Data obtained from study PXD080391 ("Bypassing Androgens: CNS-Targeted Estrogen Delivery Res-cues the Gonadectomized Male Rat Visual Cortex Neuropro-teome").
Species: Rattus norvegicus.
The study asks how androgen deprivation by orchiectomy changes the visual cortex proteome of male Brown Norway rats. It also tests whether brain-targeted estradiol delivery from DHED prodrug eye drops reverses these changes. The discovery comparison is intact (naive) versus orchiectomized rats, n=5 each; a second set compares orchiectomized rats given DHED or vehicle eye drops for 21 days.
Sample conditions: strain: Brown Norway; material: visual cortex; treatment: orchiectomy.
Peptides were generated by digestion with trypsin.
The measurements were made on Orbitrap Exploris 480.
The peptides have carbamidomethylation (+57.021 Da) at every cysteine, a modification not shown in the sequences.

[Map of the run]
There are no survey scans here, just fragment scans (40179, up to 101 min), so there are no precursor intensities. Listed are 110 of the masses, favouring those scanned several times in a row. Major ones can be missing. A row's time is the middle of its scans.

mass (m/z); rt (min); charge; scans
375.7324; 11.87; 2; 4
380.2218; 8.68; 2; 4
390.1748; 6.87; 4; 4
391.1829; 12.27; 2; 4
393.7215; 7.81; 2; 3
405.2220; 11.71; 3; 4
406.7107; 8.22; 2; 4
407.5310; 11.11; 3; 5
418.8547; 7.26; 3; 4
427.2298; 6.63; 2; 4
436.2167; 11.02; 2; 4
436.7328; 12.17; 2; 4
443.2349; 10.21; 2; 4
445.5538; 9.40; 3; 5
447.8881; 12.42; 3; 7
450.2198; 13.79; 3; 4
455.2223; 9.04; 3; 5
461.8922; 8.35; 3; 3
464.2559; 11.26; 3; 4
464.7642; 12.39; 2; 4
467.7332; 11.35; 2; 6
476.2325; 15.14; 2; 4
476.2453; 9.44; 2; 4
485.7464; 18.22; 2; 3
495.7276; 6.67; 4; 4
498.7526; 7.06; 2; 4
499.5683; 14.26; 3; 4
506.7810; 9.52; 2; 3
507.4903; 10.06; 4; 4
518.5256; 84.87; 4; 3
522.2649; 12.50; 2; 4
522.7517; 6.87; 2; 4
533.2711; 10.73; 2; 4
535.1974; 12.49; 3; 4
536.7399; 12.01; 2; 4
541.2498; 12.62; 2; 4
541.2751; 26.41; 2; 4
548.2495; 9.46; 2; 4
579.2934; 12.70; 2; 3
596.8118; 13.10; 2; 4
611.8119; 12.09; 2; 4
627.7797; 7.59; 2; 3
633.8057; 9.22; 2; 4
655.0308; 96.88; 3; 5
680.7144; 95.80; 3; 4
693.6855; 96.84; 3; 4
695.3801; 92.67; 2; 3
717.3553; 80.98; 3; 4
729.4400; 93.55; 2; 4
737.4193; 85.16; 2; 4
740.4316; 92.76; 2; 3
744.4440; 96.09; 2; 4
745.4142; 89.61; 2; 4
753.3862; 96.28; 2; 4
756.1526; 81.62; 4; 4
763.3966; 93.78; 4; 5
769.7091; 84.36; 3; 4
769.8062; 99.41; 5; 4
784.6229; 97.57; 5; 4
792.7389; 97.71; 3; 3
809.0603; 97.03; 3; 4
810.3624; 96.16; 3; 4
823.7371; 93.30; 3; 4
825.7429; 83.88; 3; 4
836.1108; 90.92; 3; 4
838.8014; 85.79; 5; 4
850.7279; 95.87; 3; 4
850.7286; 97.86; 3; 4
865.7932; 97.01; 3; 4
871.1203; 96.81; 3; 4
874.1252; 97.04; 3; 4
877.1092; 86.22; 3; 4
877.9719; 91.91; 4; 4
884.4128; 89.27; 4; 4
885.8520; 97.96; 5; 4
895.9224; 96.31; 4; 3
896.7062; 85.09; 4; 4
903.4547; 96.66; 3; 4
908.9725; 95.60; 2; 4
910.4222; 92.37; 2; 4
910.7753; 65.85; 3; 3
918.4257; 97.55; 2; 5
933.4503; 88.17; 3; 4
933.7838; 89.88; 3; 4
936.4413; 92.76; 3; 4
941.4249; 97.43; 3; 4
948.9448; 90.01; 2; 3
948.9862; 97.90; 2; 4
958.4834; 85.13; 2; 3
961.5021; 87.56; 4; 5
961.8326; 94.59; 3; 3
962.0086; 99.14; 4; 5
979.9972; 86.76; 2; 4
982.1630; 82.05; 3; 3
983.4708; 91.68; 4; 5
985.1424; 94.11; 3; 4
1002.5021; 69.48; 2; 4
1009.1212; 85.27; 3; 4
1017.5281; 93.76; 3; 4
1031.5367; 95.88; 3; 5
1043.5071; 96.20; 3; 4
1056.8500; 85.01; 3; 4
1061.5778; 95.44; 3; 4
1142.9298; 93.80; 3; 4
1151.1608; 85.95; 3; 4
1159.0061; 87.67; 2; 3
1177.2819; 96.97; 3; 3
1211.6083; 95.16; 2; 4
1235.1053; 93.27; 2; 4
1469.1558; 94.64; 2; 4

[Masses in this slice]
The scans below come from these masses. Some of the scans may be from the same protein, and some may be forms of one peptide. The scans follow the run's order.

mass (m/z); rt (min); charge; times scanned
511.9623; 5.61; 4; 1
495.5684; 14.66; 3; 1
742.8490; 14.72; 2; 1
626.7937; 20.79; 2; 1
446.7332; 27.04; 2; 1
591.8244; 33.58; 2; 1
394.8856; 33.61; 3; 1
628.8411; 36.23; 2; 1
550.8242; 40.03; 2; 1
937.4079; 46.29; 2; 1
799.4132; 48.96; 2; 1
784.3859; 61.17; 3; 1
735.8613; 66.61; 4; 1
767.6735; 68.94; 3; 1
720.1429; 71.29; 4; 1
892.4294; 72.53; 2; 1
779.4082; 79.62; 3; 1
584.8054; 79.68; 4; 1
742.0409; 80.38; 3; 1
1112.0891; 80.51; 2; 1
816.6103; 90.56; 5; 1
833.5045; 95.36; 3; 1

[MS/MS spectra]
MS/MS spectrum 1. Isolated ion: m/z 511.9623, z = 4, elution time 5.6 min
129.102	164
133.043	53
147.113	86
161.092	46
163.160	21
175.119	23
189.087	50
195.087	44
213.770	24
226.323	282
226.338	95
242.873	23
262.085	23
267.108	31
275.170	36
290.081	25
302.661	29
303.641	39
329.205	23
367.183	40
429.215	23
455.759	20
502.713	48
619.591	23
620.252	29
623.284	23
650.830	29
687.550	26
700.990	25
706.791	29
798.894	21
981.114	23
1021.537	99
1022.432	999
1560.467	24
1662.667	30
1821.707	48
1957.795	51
Ion assignments: y1 +K at 147.11; y3 +GA at 275.17; y15 at 1662.67; y17^3 +GH at 619.59; y18 +T at 1957.80; b2 +ST at 189.09; y1-H2O at 129.10; a2 at 161.09; immonium C(cam) at 133.04
Likeliest peptide: STGHGGHCTNCRDNTDGAK
ID confidence: fairly high, 90%
Other possibilities: none
From: Laminin subunit gamma-1 (Lamc1, F1MAA7)

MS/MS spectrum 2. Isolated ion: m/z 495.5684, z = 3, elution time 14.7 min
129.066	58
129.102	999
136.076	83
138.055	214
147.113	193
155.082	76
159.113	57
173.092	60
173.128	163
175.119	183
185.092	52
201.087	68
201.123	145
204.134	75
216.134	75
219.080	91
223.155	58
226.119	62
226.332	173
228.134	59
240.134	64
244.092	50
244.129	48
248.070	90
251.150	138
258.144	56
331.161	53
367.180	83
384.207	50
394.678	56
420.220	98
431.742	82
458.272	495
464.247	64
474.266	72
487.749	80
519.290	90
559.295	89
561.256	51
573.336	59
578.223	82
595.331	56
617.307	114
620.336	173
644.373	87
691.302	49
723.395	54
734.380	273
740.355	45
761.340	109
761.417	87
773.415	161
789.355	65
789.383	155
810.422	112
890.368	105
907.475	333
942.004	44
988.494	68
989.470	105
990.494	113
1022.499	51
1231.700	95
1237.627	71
Ion assignments: y1 +R at 175.12; y4 +PSV at 458.27; y5 +H at 595.33; y7 +GA at 723.40; y8 +S at 810.42; y9 +P at 907.48; y10 +D at 1022.50; y11^3 +K at 384.21; y12 +S at 1237.63; b2 +SC at 248.07; b5 +SKD at 578.22; b9 at 890.37; int(SKD) at 331.16
Likeliest peptide: SCSKDPSGAHPSVR
ID confidence: high, 99%
Other possibilities: none
From: KH domain-containing, RNA-binding, signal transduction-associated protein 1 (Khdrbs1, Q91V33)

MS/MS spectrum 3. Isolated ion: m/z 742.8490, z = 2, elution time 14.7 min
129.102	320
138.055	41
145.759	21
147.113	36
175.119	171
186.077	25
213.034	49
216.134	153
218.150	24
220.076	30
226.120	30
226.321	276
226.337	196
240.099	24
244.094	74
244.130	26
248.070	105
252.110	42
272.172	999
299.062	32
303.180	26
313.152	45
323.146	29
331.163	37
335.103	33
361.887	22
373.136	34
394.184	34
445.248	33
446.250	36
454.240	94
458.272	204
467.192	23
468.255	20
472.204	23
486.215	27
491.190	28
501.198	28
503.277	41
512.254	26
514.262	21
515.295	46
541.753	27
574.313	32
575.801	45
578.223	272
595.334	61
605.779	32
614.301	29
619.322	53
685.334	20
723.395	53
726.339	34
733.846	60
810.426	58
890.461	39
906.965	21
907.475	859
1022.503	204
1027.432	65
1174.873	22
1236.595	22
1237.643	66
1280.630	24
Same neutral mass as scan 2, in a different charge state and at about the same time. Recurring here: that scan's y1, y4, y5, y7, y8, y9, y10 and y12.
Ion assignments: y1 +R at 175.12; y4 +PSV at 458.27; y5 +H at 595.33; y7 +GA at 723.40; y8 +S at 810.43; y9 +P at 907.48; y9^2 at 454.24; y10 +D at 1022.50; y11^2 +K at 575.80; y12 +S at 1237.64; y12^2 at 619.32; b2 +SC at 248.07; b3 +S at 335.10; b5 +KD at 578.22; b10 at 1027.43; y9-NH3 at 890.46; a2 at 220.08; p-H2O^2 at 733.85; int(SK) at 216.13; int(KD) at 244.13; int(PSGA) at 313.15; int(SKD) at 331.16; int(CSKD) at 491.19
Likeliest peptide: SCSKDPSGAHPSVR
ID confidence: high, 99%
Other possibilities: none
From: KH domain-containing, RNA-binding, signal transduction-associated protein 1 (Khdrbs1, Q91V33)

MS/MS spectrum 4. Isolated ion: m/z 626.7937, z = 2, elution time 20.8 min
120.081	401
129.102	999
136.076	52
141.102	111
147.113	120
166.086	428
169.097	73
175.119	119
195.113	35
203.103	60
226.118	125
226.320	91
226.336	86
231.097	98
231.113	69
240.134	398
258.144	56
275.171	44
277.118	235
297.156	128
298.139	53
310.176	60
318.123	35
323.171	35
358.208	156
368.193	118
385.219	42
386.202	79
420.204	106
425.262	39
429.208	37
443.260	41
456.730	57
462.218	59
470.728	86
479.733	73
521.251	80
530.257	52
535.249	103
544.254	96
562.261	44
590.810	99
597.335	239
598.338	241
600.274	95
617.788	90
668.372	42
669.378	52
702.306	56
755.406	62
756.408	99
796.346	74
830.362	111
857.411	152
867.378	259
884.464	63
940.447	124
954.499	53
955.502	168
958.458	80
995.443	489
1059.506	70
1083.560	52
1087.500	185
Ion assignments: y1 +F at 166.09; y6 at 796.35; y7 +A at 867.38; y8 +Q at 995.44; b2 +EK at 258.14; b3 +Q at 386.20; b7 at 857.41; b7^2 at 429.21; b8 +T at 958.46; b8^2 at 479.73; b9 +E at 1087.50; b9^2 at 544.25; y2-H2O at 277.12; b2-H2O at 240.13; b3-H2O at 368.19; b7-H2O^2 at 420.20; b8-H2O at 940.45; b8-H2O^2 at 470.73; b9-H2O^2 at 535.25; a3 at 358.21; a9 at 1059.51; p-H2O^2 at 617.79; int(TE-CO) at 203.10; int(TE) at 231.10; immonium F at 120.08
Likeliest peptide: EKQAREDTEF
ID confidence: high, 99%
Other possibilities: none
From: Calcyclin-binding protein (Cacybp, Q6AYK6)

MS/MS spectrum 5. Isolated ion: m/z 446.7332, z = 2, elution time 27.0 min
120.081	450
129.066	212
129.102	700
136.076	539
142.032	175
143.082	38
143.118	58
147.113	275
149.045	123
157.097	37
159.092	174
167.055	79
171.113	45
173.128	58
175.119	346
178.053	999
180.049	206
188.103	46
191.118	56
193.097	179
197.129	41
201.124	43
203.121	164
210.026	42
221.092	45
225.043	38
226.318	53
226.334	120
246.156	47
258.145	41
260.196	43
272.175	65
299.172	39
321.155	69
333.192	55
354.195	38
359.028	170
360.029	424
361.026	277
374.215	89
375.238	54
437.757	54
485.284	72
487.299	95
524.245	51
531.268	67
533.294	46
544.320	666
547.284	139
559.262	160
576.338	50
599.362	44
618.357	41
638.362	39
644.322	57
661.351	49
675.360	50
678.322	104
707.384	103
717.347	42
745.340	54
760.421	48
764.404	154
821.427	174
Ion assignments: y1 +R at 175.12; y2 +A at 246.16; y3 +Q at 374.22; y4 +L at 487.30; y5 +G at 544.32; y6 +Y at 707.38; y6^2 at 354.20; y7 +G at 764.40; y8 +G at 821.43; b2 +AG at 129.07; int(GLQ) at 299.17; immonium Y at 136.08
Likeliest peptide: AGGYGLQAR
ID confidence: high, 99%
Other possibilities: none
From: Acetylserotonin O-methyltransferase-like (Asmtl, D4AA35)

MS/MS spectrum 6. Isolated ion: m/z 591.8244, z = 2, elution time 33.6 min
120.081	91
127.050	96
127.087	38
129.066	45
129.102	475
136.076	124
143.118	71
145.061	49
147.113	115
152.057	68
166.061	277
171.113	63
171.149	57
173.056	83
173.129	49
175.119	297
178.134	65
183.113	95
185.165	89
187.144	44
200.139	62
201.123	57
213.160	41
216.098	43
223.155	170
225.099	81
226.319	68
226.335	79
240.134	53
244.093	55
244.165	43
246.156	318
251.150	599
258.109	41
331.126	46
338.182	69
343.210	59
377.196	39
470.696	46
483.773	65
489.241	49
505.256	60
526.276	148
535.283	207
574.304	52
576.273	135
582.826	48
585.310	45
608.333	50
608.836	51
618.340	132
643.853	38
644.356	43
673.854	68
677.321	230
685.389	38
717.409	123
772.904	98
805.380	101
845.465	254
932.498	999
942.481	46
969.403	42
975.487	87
Ion assignments: y1 +R at 175.12; y3 +AM at 377.20; y4 +Q at 505.26; y5 +L at 618.34; y6 +V at 717.41; y7 +Q at 845.47; y8 +S at 932.50; y9^2 +H at 535.28; b2 +LH at 251.15; b3 +S at 338.18; y9-H2O^2 at 526.28; a2 at 223.16; int(VL-CO) at 185.17; int(VL) at 213.16; int(SQ) at 216.10; int(HS) at 225.10
Likeliest peptide: LHSQVLQAMR
ID confidence: high, 99%
Other possibilities: none
From: NADH dehydrogenase [ubiquinone] 1 alpha subcomplex assembly factor 3 (Ndufaf3, O08776)

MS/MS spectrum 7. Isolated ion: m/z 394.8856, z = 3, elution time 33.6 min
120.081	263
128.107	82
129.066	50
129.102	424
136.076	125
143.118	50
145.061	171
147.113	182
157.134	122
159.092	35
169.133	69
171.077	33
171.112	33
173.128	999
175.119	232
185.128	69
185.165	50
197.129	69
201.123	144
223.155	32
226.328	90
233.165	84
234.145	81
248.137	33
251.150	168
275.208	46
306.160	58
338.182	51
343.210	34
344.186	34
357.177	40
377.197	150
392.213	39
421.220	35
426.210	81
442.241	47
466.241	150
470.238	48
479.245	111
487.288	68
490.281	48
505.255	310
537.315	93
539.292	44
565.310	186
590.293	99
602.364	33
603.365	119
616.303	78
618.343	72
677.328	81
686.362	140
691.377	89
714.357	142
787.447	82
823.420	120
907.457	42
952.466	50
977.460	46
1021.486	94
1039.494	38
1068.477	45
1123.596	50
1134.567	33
The same neutral mass as scan 6, at another charge and at about the same time. Recurring here: that scan's b2, b3, y1, y3, y4 and y5.
Ion assignments: y1 +R at 175.12; y2 +M at 306.16; y3 +A at 377.20; y4 +Q at 505.26; y5 +L at 618.34; b2 +LH at 251.15; b3 +S at 338.18; b4 +Q at 466.24; b5 +V at 565.31; a2 at 223.16; a5 at 537.32
Likeliest peptide: LHSQVLQAMR
ID confidence: high, 99%
Other possibilities: none
From: NADH dehydrogenase [ubiquinone] 1 alpha subcomplex assembly factor 3 (Ndufaf3, O08776)

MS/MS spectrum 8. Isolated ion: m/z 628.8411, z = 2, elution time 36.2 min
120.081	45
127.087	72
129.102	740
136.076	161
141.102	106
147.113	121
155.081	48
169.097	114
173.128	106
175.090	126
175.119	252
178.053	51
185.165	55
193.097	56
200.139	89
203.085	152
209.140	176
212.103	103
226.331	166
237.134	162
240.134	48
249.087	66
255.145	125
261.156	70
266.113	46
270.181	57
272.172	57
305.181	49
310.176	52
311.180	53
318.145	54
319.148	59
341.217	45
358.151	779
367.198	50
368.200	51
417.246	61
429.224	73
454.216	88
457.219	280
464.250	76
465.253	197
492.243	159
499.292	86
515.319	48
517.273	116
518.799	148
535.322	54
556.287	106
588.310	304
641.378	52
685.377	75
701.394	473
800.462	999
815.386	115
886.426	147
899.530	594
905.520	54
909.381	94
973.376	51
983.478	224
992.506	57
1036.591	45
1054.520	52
Ion assignments: y1 +R at 175.12; y2 +P at 272.17; y5 +SAS at 517.27; y6 +A at 588.31; y7 +L at 701.39; y8 +V at 800.46; y9 +V at 899.53; y10 +H at 1036.59; y10^2 at 518.80; b3 +GYH at 358.15; b4 +V at 457.22; b5 +V at 556.29; y2-NH3 at 255.15; a2 at 193.10; a4 at 429.22; int(HV-CO) at 209.14; int(HV) at 237.13; immonium Y at 136.08
Likeliest peptide: GYHVVLASASPR
ID confidence: high, 99%
Other possibilities: none
From: Acetylserotonin O-methyltransferase-like (Asmtl, D4AA35)

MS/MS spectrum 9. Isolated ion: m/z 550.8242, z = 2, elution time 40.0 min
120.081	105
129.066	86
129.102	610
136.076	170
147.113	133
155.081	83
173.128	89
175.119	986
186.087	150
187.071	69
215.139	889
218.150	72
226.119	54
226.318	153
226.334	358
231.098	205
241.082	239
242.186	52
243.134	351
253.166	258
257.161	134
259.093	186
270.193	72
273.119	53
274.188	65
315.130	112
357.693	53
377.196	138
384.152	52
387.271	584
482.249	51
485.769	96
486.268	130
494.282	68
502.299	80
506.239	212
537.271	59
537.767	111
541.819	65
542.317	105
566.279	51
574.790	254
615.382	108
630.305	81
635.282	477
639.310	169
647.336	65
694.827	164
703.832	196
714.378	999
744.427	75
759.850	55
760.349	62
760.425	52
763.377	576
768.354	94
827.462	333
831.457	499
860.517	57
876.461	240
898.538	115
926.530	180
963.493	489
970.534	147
Ion assignments: y1 +R at 175.12; y2 +V at 274.19; y3 +I at 387.27; y4 +D at 502.30; y5 +L at 615.38; y6 +E at 744.43; y7 +S at 831.46; y8^2 +R at 494.28; b2 +LR at 270.19; b4 +SE at 486.27; b6 +LD at 714.38; b6^2 at 357.69; b7 +I at 827.46; b8 +V at 926.53; y2-NH3 at 257.16; y8-NH3 at 970.53; y8-NH3^2 at 485.77; b2-NH3 at 253.17; a8 at 898.54; p-H2O^2 at 541.82; p-NH3^2 at 542.32
Likeliest peptide: LRSELDIVR
ID confidence: high, 99%
Other possibilities: none
From: Target of myb1 like 2 membrane trafficking protein (Tom1l2, A0A8I5ZP70)
Likely co-fragmented peptide: LEEEGQSLKEEMAR (3+), giving b2 at 243.13; y3 at 377.20; y4 at 506.24; y5 at 635.28; y6 at 763.38; y7 at 876.46; y8 at 963.49

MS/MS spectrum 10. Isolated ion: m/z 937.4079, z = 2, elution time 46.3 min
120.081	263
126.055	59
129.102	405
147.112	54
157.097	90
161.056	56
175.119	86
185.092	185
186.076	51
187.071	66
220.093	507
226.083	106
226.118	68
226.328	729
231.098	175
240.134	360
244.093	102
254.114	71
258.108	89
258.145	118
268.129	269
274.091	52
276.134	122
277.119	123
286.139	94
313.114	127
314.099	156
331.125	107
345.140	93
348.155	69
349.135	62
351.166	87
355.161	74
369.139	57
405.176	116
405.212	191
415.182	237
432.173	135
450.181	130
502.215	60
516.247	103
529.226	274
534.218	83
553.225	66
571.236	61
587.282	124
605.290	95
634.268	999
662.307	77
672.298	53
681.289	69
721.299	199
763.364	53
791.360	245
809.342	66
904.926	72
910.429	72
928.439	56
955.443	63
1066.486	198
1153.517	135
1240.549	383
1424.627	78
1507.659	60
Ion assignments: y2 +NS at 220.09; y3 +E at 349.14; y4 +T at 450.18; y6 +PS at 634.27; y7 +S at 721.30; b2 +EK at 258.15; b3 +F at 405.21; b5 +EA at 605.29; b6 +G at 662.31; b7 +E at 791.36; b9 +FQ at 1066.49; b10 +S at 1153.52; b11 +S at 1240.55; b13 +PS at 1424.63; y3-H2O at 331.13; y4-H2O at 432.17; b2-H2O at 240.13; b4-H2O at 516.25; b5-H2O at 587.28; b14-H2O at 1507.66; a7 at 763.36; int(SP-CO) at 157.10; int(SP) at 185.09; int(GE) at 187.07; int(EN-H2O) at 226.08; int(TE) at 231.10; int(EN) at 244.09; int(EAG) at 258.11; int(PST-H2O) at 268.13; int(FQ) at 276.13; int(FE) at 277.12; int(PST) at 286.14; int(TEN) at 345.14; int(FEA) at 348.16; int(EFQ) at 405.18; int(PSTE) at 415.18; int(PSTEN) at 529.23; immonium F at 120.08
Likeliest peptide: EKFEAGEFQSSPSTENS
ID confidence: high, 99%
Other possibilities: none
From: Cytochrome c oxidase assembly factor 6 (Coa6, A0ABK0LE58)

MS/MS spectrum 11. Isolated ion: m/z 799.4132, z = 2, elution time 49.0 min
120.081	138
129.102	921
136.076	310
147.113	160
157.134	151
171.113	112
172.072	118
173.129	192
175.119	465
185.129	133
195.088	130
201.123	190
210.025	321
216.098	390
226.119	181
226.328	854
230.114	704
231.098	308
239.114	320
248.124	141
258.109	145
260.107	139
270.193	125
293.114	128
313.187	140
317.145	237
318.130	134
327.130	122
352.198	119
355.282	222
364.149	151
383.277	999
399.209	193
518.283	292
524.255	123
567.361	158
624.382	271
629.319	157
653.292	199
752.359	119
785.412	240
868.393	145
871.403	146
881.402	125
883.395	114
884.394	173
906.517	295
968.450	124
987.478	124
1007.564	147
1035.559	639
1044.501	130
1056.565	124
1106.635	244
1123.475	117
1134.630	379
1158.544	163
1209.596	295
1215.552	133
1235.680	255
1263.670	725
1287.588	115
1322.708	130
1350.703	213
Ion assignments: y2 +QT at 248.12; y12 at 1215.55; b2 +RL at 270.19; b3 +L at 383.28; b5 +PS at 567.36; b6 +G at 624.38; b9 +PGQ at 906.52; b10 +E at 1035.56; b10^2 at 518.28; b11 +V at 1134.63; b12 +E at 1263.67; b13 +S at 1350.70; y2-H2O at 230.11; y2-NH3 at 231.10; y3-H2O at 317.15; y3-NH3 at 318.13; a3 at 355.28; a10 at 1007.56; a11 at 1106.64; a12 at 1235.68; a13 at 1322.71
Likeliest peptide: RLLPSGPGQEVESQT
ID confidence: high, 99%
Other possibilities: none
From: Acetylserotonin O-methyltransferase-like (Asmtl, D4AA35)
Likely co-fragmented peptide: LAQENGWGVM(+15.99)VSHR (2+), giving y1 at 175.12; b2 at 185.13; b3 at 313.19; y3 at 399.21; y8 at 987.48; y9 at 1044.50; y10 at 1158.54; y11 at 1287.59

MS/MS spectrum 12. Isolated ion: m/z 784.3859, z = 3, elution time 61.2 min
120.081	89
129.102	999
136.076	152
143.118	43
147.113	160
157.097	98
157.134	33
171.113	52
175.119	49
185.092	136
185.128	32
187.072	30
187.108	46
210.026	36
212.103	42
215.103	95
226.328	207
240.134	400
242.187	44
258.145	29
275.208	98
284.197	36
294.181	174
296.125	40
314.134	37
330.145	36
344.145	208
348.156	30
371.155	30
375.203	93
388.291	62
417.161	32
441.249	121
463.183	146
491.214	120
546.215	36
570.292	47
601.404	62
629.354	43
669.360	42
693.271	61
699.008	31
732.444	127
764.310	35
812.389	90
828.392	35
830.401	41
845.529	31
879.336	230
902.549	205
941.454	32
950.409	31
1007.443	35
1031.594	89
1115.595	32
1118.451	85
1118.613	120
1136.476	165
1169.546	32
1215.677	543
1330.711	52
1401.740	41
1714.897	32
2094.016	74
Ion assignments: y1 +K at 147.11; y2 +K at 275.21; y3 +L at 388.29; y5 +NV at 601.40; y6 +M at 732.44; y7 +L at 845.53; y8 +G at 902.55; y9 +E at 1031.59; y11 +PS at 1215.68; y12 +D at 1330.71; y13 +A at 1401.74; y19 at 2094.02; b2 +EK at 258.15; b8 at 950.41; b10 +AD at 1136.48; y1-H2O at 129.10; b2-H2O at 240.13; int(PSE-H2O) at 296.13; int(PSE) at 314.13; int(PSY-H2O) at 330.15; int(PSY) at 348.16; int(ADPS) at 371.16; int(DTEA) at 417.16; int(PSYD) at 463.18; int(PSYDTE) at 693.27; immonium Y at 136.08
Likeliest peptide: EKPSYDTEADPSEGLMNVLKK
ID confidence: high, 99%
Other possibilities: none
From: Calcyclin-binding protein (Cacybp, Q6AYK6)

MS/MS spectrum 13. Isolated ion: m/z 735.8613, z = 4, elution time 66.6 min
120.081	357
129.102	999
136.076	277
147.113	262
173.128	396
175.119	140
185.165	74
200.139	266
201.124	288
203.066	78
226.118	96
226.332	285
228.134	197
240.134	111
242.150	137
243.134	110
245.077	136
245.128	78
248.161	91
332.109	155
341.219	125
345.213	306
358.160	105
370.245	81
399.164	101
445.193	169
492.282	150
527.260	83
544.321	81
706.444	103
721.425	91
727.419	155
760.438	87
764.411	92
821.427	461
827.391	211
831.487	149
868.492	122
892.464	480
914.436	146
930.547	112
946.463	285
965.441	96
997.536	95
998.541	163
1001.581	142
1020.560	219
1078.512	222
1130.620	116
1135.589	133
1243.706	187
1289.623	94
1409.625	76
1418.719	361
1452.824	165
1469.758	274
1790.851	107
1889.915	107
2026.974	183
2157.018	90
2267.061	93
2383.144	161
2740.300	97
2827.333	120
Against scan 5, the neutral mass is about 2047.96 Da heavier. Recurring here: that scan's y1, y5, y7 and y8.
Ion assignments: y1 +R at 175.12; y5 at 544.32; y7 +GY at 764.41; y8 +G at 821.43; y9 +A at 892.46; y10 +K at 1020.56; y11 +D at 1135.59; y13 +PW at 1418.72; y17 at 1790.85; y18 +V at 1889.92; y19 +H at 2026.97; y20^2 +E at 1078.51; y22 +VQ at 2383.14; y25 +DEL at 2740.30; y26 +S at 2827.33; b2 +LS at 201.12; b4 +DE at 445.19; y21-NH3 at 2267.06; a2 at 173.13; int(SDE) at 332.11; int(LVQ) at 341.22; int(DEL) at 358.16; int(PWD) at 399.16; int(PWDK) at 527.26; immonium Y at 136.08
Likeliest peptide: LSDELVQEHVEGGEPWDKAGGYGLQAR
ID confidence: high, 99%
Other possibilities: none
From: Acetylserotonin O-methyltransferase-like (Asmtl, D4AA35)
Likely co-fragmented peptide: KQIQFADDMQEFTKFPTK (3+), giving y1 at 147.11; y2 at 248.16; y3 at 345.21; b3 at 370.25; y4 at 492.28; y6 at 721.43; y7 at 868.49; b8 at 946.46; y8 at 997.54

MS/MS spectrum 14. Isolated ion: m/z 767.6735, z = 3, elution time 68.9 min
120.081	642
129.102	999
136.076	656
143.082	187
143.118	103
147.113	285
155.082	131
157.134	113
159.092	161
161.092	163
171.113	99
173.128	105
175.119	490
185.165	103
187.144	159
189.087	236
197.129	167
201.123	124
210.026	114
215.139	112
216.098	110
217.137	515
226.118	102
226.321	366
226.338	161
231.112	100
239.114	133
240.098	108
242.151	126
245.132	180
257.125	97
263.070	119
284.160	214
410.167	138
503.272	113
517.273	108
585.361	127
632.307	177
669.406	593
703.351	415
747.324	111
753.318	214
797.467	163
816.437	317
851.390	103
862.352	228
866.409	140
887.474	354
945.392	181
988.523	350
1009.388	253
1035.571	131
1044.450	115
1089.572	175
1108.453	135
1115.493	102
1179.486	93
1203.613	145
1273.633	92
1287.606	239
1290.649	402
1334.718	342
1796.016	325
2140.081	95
Ion assignments: y1 +K at 147.11; y5 at 517.27; y7 +DD at 747.32; y8 +D at 862.35; y9 +M(+15.99) at 1009.39; y10 +V at 1108.45; y11 +A at 1179.49; b6 at 753.32; b7 +L at 866.41; y1-H2O at 129.10; y2-NH3 at 201.12; y9-CH4SO at 945.39; y11-CH4SO at 1115.49; immonium F at 120.08; immonium Y at 136.08
Likeliest peptide: QFYDQALQQAVM(+15.99)DDDANNAK
ID confidence: high, 99%
Other possibilities: none
From: 26 kDa cell surface protein TAPA-1 (rCG_47614, A6HYA2)

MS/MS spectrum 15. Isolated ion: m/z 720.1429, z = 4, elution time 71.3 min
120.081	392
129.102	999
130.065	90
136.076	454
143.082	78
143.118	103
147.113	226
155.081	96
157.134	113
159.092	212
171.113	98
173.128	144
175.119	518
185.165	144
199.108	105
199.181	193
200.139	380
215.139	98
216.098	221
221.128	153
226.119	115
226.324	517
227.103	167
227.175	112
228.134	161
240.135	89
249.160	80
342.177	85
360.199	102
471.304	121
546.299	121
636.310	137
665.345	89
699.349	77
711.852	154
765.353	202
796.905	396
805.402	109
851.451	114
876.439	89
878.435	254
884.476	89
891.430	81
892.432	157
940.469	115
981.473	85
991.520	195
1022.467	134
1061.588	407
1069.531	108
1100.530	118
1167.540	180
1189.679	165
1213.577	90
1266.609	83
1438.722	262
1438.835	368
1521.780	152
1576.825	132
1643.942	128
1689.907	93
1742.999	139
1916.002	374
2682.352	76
Ion assignments: y1 +K at 147.11; y6 at 665.35; y8 +SV at 851.45; y10 +PI at 1061.59; y11 +K at 1189.68; y15 at 1643.94; y16 +V at 1743.00; b2 +NL at 228.13; b3 +N at 342.18; b8 at 891.43; b9 +M at 1022.47; y1-H2O at 129.10; a2 at 200.14; immonium Y at 136.08
Likeliest peptide: NLNGKNYSMIVNNLLKPISVESSSKK
ID confidence: fairly high, 90%
Other possibilities: none
From: Calcyclin-binding protein (Cacybp, Q6AYK6)
Likely co-fragmented peptide: RKDPELWGSVLLESNPYR (3+), giving y1 at 175.12; y5 at 636.31; y6 at 765.35; y7 at 878.44; y8 at 991.52

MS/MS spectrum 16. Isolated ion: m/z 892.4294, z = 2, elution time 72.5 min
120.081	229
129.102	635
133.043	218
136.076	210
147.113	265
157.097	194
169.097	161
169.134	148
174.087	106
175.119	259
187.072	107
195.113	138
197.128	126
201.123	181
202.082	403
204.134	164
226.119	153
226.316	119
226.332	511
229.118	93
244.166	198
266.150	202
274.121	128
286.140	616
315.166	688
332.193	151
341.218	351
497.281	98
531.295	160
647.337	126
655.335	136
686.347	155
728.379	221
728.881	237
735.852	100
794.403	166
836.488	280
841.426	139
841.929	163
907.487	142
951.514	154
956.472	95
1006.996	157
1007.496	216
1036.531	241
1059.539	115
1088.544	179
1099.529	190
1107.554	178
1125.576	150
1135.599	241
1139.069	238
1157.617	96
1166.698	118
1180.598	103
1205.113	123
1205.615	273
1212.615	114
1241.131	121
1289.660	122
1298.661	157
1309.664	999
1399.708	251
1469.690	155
Ion assignments: y1 +K at 147.11; y7 at 836.49; y8 +N(+0.98) at 951.51; y10 +SS at 1125.58; y11 +S at 1212.62; y12 +P at 1309.66; y12^2 at 655.34; y13 +C at 1469.69; b2 +NS at 202.08; b3 +L at 315.17; y1-H2O at 129.10; a2 at 174.09; immonium F at 120.08; immonium C(cam) at 133.04
Likeliest peptide: NSLCPSSSN(+0.98)SFTQLLK
ID confidence: high, 98%
Other possibilities: none
From: 26 kDa cell surface protein TAPA-1 (rCG_47614, A6HYA2)

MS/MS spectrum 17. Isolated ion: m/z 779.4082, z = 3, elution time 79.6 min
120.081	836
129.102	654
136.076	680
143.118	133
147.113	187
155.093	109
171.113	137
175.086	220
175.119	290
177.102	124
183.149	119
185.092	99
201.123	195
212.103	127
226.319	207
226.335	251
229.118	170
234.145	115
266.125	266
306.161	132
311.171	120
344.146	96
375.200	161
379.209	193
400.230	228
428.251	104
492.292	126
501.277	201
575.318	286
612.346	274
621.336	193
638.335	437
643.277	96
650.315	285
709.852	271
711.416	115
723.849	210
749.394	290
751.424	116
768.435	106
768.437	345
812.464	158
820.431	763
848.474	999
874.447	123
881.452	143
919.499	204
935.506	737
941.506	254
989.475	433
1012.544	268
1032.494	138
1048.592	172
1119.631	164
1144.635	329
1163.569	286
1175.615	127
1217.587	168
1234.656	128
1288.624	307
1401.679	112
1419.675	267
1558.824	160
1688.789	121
Ion assignments: y1 +R at 175.12; y3 +PQ at 400.23; y4 +T at 501.28; y5 +H at 638.34; y6 +I at 751.42; y7 +P at 848.47; y8 +S at 935.51; y9 +L at 1048.59; y10 +A at 1119.63; y11 +D at 1234.66; y16^2 at 881.45; b4 at 428.25; b5 +F at 575.32; b8 +PMA at 874.45; b9 +D at 989.48; b11 +LD at 1217.59; b12 +A at 1288.62; int(DLD) at 344.15; int(PMADLD) at 643.28; immonium F at 120.08
Likeliest peptide: KGIEFPMADLDALSPIHTPQR
ID confidence: high, 99%
Other possibilities: none
From: Target of myb1 like 2 membrane trafficking protein (Tom1l2, A0A8I5ZP70)
Likely co-fragmented peptide: HQILEQAVEDYAETVHQLSK (3+), giving y1 at 147.11; y2 at 234.15; b2 at 266.13; b3 at 379.21; b4 at 492.29; y5 at 612.35; b5 at 621.34; y6 at 711.42; b6 at 749.39; y7 at 812.46; b7 at 820.43; b8 at 919.50; y8 at 941.51; y9 at 1012.54; b10 at 1163.57; y12 at 1419.68

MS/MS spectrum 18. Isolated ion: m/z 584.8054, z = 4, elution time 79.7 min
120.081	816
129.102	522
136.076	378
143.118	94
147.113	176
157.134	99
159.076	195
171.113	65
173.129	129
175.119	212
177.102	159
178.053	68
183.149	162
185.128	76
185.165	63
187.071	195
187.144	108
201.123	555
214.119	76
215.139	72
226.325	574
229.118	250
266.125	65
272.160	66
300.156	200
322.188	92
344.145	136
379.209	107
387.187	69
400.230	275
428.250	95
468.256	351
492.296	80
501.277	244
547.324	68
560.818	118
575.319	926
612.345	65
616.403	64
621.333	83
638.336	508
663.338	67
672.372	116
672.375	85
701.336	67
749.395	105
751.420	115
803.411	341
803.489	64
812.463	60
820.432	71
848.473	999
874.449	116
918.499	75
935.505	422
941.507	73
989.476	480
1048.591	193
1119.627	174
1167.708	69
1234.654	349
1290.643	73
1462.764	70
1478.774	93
Same neutral mass as scan 17, in a different charge state and at about the same time. Recurring here: that scan's y4, y5, y6, y7, y8, y9, y10 and y11.
Ion assignments: y1 +R at 175.12; y3 +PQ at 400.23; y4 +T at 501.28; y5 +H at 638.34; y6 +I at 751.42; y7 +P at 848.47; y8 +S at 935.51; y8^2 at 468.26; y9 +L at 1048.59; y10 +A at 1119.63; y11 +D at 1234.65; y13 +DL at 1462.76; b4 at 428.25; b5 +F at 575.32; b6 +P at 672.37; b7 +M at 803.41; b8 +A at 874.45; b9 +D at 989.48; a5 at 547.32; int(GI-CO) at 143.12; int(AL-CO) at 157.13; int(AD-CO) at 159.08; int(GI) at 171.11; int(LS-CO) at 173.13; int(AL) at 185.13; int(AD) at 187.07; int(LS) at 201.12; int(DL) at 229.12; int(ALS) at 272.16; int(GIE) at 300.16; int(DLD) at 344.15; int(DALS) at 387.19; immonium F at 120.08
Likeliest peptide: KGIEFPMADLDALSPIHTPQR
ID confidence: high, 99%
Other possibilities: none
From: Target of myb1 like 2 membrane trafficking protein (Tom1l2, A0A8I5ZP70)
Likely co-fragmented peptide: HQILEQAVEDYAETVHQLSK (4+), giving y1 at 147.11; b2 at 266.13; b3 at 379.21; b4 at 492.30; y5 at 612.35; b5 at 621.33; b6 at 749.40; y7 at 812.46; b7 at 820.43; y8 at 941.51

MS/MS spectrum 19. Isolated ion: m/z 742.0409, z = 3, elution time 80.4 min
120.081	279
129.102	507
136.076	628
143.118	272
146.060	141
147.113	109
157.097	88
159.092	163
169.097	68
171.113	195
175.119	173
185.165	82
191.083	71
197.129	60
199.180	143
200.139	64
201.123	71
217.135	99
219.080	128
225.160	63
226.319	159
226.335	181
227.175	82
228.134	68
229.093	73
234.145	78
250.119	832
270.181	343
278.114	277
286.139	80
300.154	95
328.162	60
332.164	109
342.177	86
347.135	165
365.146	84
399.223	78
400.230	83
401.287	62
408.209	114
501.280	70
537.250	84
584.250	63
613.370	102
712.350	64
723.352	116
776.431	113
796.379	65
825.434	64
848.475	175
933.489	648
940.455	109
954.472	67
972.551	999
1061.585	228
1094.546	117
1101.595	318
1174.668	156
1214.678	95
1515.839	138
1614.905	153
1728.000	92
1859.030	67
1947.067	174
Against scan 18, the neutral mass is about 112.09 Da lighter. The peaks in common include scan 18's y1, y3, y4 and y7.
Ion assignments: y1 +R at 175.12; y3 +PQ at 400.23; y4 +T at 501.28; y7 +PIH at 848.48; b2 +GI at 171.11; b3 +E at 300.15; y17-NH3^2 at 954.47; a2 at 143.12; immonium F at 120.08
Likeliest peptide: GIEFPM(+15.99)ADLDALSPIHTPQR
ID confidence: fairly high, 90%
Other possibilities: none
From: Target of myb1 like 2 membrane trafficking protein (Tom1l2, A0A8I5ZP70)
Likely co-fragmented peptide: NYSMIVNNLLKPISVESSSK (3+), giving y1 at 147.11; y2 at 234.15; b2 at 278.11; b3 at 365.15; y4 at 408.21; y5 at 537.25; y7 at 723.35; y9 at 933.49; y10 at 1061.59; y11 at 1174.67; y14 at 1515.84; y15 at 1614.91; y16 at 1728.00; y17 at 1859.03

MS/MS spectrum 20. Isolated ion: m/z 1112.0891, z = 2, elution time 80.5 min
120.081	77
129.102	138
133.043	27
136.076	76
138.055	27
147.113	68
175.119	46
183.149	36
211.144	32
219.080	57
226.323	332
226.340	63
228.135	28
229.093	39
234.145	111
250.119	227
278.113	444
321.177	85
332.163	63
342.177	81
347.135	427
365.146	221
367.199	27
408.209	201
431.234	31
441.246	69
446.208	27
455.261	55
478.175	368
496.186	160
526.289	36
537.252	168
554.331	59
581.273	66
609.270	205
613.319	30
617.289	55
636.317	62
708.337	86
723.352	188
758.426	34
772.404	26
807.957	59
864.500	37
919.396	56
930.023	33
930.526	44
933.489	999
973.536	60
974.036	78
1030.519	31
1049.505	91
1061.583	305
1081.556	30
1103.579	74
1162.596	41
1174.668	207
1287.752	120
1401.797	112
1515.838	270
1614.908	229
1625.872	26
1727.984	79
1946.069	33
Ion assignments: y1 +K at 147.11; y2 +S at 234.15; y3 +S at 321.18; y4 +S at 408.21; y5 +E at 537.25; y6 +V at 636.32; y7 +S at 723.35; y9 +PI at 933.49; y10 +K at 1061.58; y11 +L at 1174.67; y12 +L at 1287.75; y13 +N at 1401.80; y14 +N at 1515.84; y14^2 at 758.43; y15 +V at 1614.91; y15^2 at 807.96; y16 +I at 1727.98; y16^2 at 864.50; y17^2 +M at 930.02; y18 +S at 1946.07; y18^2 at 973.54; b2 +NY at 278.11; b3 +S at 365.15; b4 +M at 496.19; b5 +I at 609.27; b6 +V at 708.34; b9 +NNL at 1049.51; b10 +L at 1162.60; y1-H2O at 129.10; b3-H2O at 347.14; b4-H2O at 478.18; b8-NH3 at 919.40; b19-NH3^2 at 1030.52; a2 at 250.12; a5 at 581.27; p-NH3^2 at 1103.58; int(PI-CO) at 183.15; int(PI) at 211.14; int(SM) at 219.08; int(NL) at 228.14; int(NN) at 229.09; int(SMI) at 332.16; int(NNL) at 342.18; int(SMIV) at 431.23; int(IVNN) at 441.25; int(NNLL) at 455.26; int(PISVE) at 526.29; int(PISVES) at 613.32; immonium Y at 136.08; y17^2+i at 930.53; y18^2+i at 974.04
Likeliest peptide: NYSMIVNNLLKPISVESSSK
ID confidence: high, 99%
Other possibilities: none
From: Calcyclin-binding protein (Cacybp, Q6AYK6)

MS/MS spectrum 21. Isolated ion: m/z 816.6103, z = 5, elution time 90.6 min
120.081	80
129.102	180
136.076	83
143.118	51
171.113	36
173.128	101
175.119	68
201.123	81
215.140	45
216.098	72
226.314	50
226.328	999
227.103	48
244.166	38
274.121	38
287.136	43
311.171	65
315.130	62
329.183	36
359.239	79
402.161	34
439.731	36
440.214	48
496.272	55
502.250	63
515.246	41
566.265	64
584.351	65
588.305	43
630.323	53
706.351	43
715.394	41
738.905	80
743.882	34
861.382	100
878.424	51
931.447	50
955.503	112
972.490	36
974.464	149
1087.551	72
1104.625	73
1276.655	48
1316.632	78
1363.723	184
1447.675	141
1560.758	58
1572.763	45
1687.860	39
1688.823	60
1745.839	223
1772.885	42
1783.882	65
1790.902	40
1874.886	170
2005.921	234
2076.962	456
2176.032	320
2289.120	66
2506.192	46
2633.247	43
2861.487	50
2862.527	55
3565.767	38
Ion assignments: y1 +R at 175.12; y3 +AL at 359.24; y9^2 at 566.27; y11 +GK at 1316.63; y12 +M at 1447.68; y13 +I at 1560.76; y14 +Q at 1688.82; y15 +G at 1745.84; y16 +E at 1874.89; y17 +M at 2005.92; y18 +A at 2076.96; y19 +V at 2176.03; y20 +I at 2289.12; y24 at 2633.25; y24^3 at 878.42; b2 +LS at 201.12; b3 +Q at 329.18; b5 +AD at 515.25; b17 at 1790.90; b3-H2O at 311.17; b14-NH3^2 at 743.88; b17-H2O at 1772.89; a2 at 173.13; int(IG-CO) at 143.12; int(IG) at 171.11; int(TI) at 215.14; int(SQ) at 216.10; int(PE) at 227.10; int(SQA) at 287.14; int(QAD) at 315.13; int(SQAD) at 402.16; int(PETQHL) at 706.35
Likeliest peptide: LSQADPETQHLIIGADTIVAMEGQIMGKPCDREDALR
ID confidence: fairly high, 90%
Other possibilities: none
From: Acetylserotonin O-methyltransferase-like (Asmtl, D4AA35)
Likely co-fragmented peptide: ICKPLHELIMQLLEETPEEK (3+), giving b2 at 274.12; y4 at 502.25; y7 at 861.38; y8 at 974.46; y9 at 1087.55; b9 at 1104.63; b11 at 1363.72

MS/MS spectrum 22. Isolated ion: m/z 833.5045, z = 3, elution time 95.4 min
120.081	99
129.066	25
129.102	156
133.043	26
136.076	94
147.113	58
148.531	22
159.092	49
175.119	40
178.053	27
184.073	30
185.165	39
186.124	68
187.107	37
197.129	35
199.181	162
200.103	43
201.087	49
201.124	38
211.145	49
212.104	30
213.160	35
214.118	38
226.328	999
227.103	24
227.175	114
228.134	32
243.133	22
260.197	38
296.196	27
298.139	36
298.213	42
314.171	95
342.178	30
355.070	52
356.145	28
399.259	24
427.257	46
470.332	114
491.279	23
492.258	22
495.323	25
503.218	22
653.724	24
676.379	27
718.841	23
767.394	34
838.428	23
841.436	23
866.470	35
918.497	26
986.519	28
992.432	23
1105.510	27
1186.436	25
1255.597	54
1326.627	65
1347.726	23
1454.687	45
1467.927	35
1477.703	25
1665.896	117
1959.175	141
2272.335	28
Ion assignments: y1 +K at 147.11; y2 +I at 260.20; y4 +PL at 470.33; y14 at 1467.93; y19 at 1959.18; y22 +AEL at 2272.34; b2 +LL at 227.18; b3 +A at 298.21; b4 +E at 427.26; y1-H2O at 129.10; a2 at 199.18; a4 at 399.26
Likeliest peptide: LLAELPASVHALTGVDLSKIPLIK
ID confidence: fairly high, 90%
Other possibilities: none
From: Flotillin-2 (Flot2, Q9Z2S9)
Likely co-fragmented peptide: NVQAEEMVEFSSGLK (2+), giving b2 at 214.12; b3 at 342.18; y7 at 767.39; y11 at 1255.60; y12 at 1326.63; y13 at 1454.69

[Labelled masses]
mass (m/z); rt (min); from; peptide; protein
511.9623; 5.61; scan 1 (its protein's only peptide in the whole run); STGHGGHCTNCRDNTDGAK; Lamc1 (rests on one peptide)
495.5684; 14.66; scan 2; SCSKDPSGAHPSVR; Khdrbs1
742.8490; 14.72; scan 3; SCSKDPSGAHPSVR; Khdrbs1
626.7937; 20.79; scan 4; EKQAREDTEF; Cacybp
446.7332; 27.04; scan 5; AGGYGLQAR; Asmtl
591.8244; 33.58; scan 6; LHSQVLQAMR; Ndufaf3
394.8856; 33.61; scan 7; LHSQVLQAMR; Ndufaf3
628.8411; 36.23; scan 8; GYHVVLASASPR; Asmtl
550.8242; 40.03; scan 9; LRSELDIVR; Tom1l2
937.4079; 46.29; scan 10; EKFEAGEFQSSPSTENS; Coa6
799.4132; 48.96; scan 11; RLLPSGPGQEVESQT; Asmtl
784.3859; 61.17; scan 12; EKPSYDTEADPSEGLMNVLKK; Cacybp
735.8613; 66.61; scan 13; LSDELVQEHVEGGEPWDKAGGYGLQAR; Asmtl
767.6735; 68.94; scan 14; QFYDQALQQAVM(+15.99)DDDANNAK; 26 kDa cell surface protein TAPA-1 (A6HYA2)
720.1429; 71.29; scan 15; NLNGKNYSMIVNNLLKPISVESSSKK; Cacybp
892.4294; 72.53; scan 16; NSLCPSSSN(+0.98)SFTQLLK; 26 kDa cell surface protein TAPA-1 (A6HYA2)
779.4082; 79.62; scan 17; KGIEFPMADLDALSPIHTPQR; Tom1l2
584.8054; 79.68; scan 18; KGIEFPMADLDALSPIHTPQR; Tom1l2
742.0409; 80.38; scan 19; GIEFPM(+15.99)ADLDALSPIHTPQR; Tom1l2
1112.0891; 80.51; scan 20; NYSMIVNNLLKPISVESSSK; Cacybp
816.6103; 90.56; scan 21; LSQADPETQHLIIGADTIVAMEGQIMGKPCDREDALR; Asmtl
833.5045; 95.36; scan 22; LLAELPASVHALTGVDLSKIPLIK; Flot2

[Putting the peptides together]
- Scans 4, 12, 15 and 20: 4 peptides of Calcyclin-binding protein (Cacybp, Q6AYK6). These scans cover residues 120-145, 178-198 and 220-229 of its 229 residues.
- Scans 5, 8, 11, 13 and 21: 5 peptides of Acetylserotonin O-methyltransferase-like (Asmtl, D4AA35). These scans cover residues 12-23, 73-109, 155-181 and 212-226 of its 226 residues.
- Scans 9, 17, 18 and 19: 3 peptides of Target of myb1 like 2 membrane trafficking protein (Tom1l2, A0A8I5ZP70). These scans cover residues 147-167 and 224-232 of its 528 residues.
- Scans 14 and 16: 2 peptides of 26 kDa cell surface protein TAPA-1 (rCG_47614, A6HYA2). These scans cover residues 54-73 and 101-116 of its 165 residues.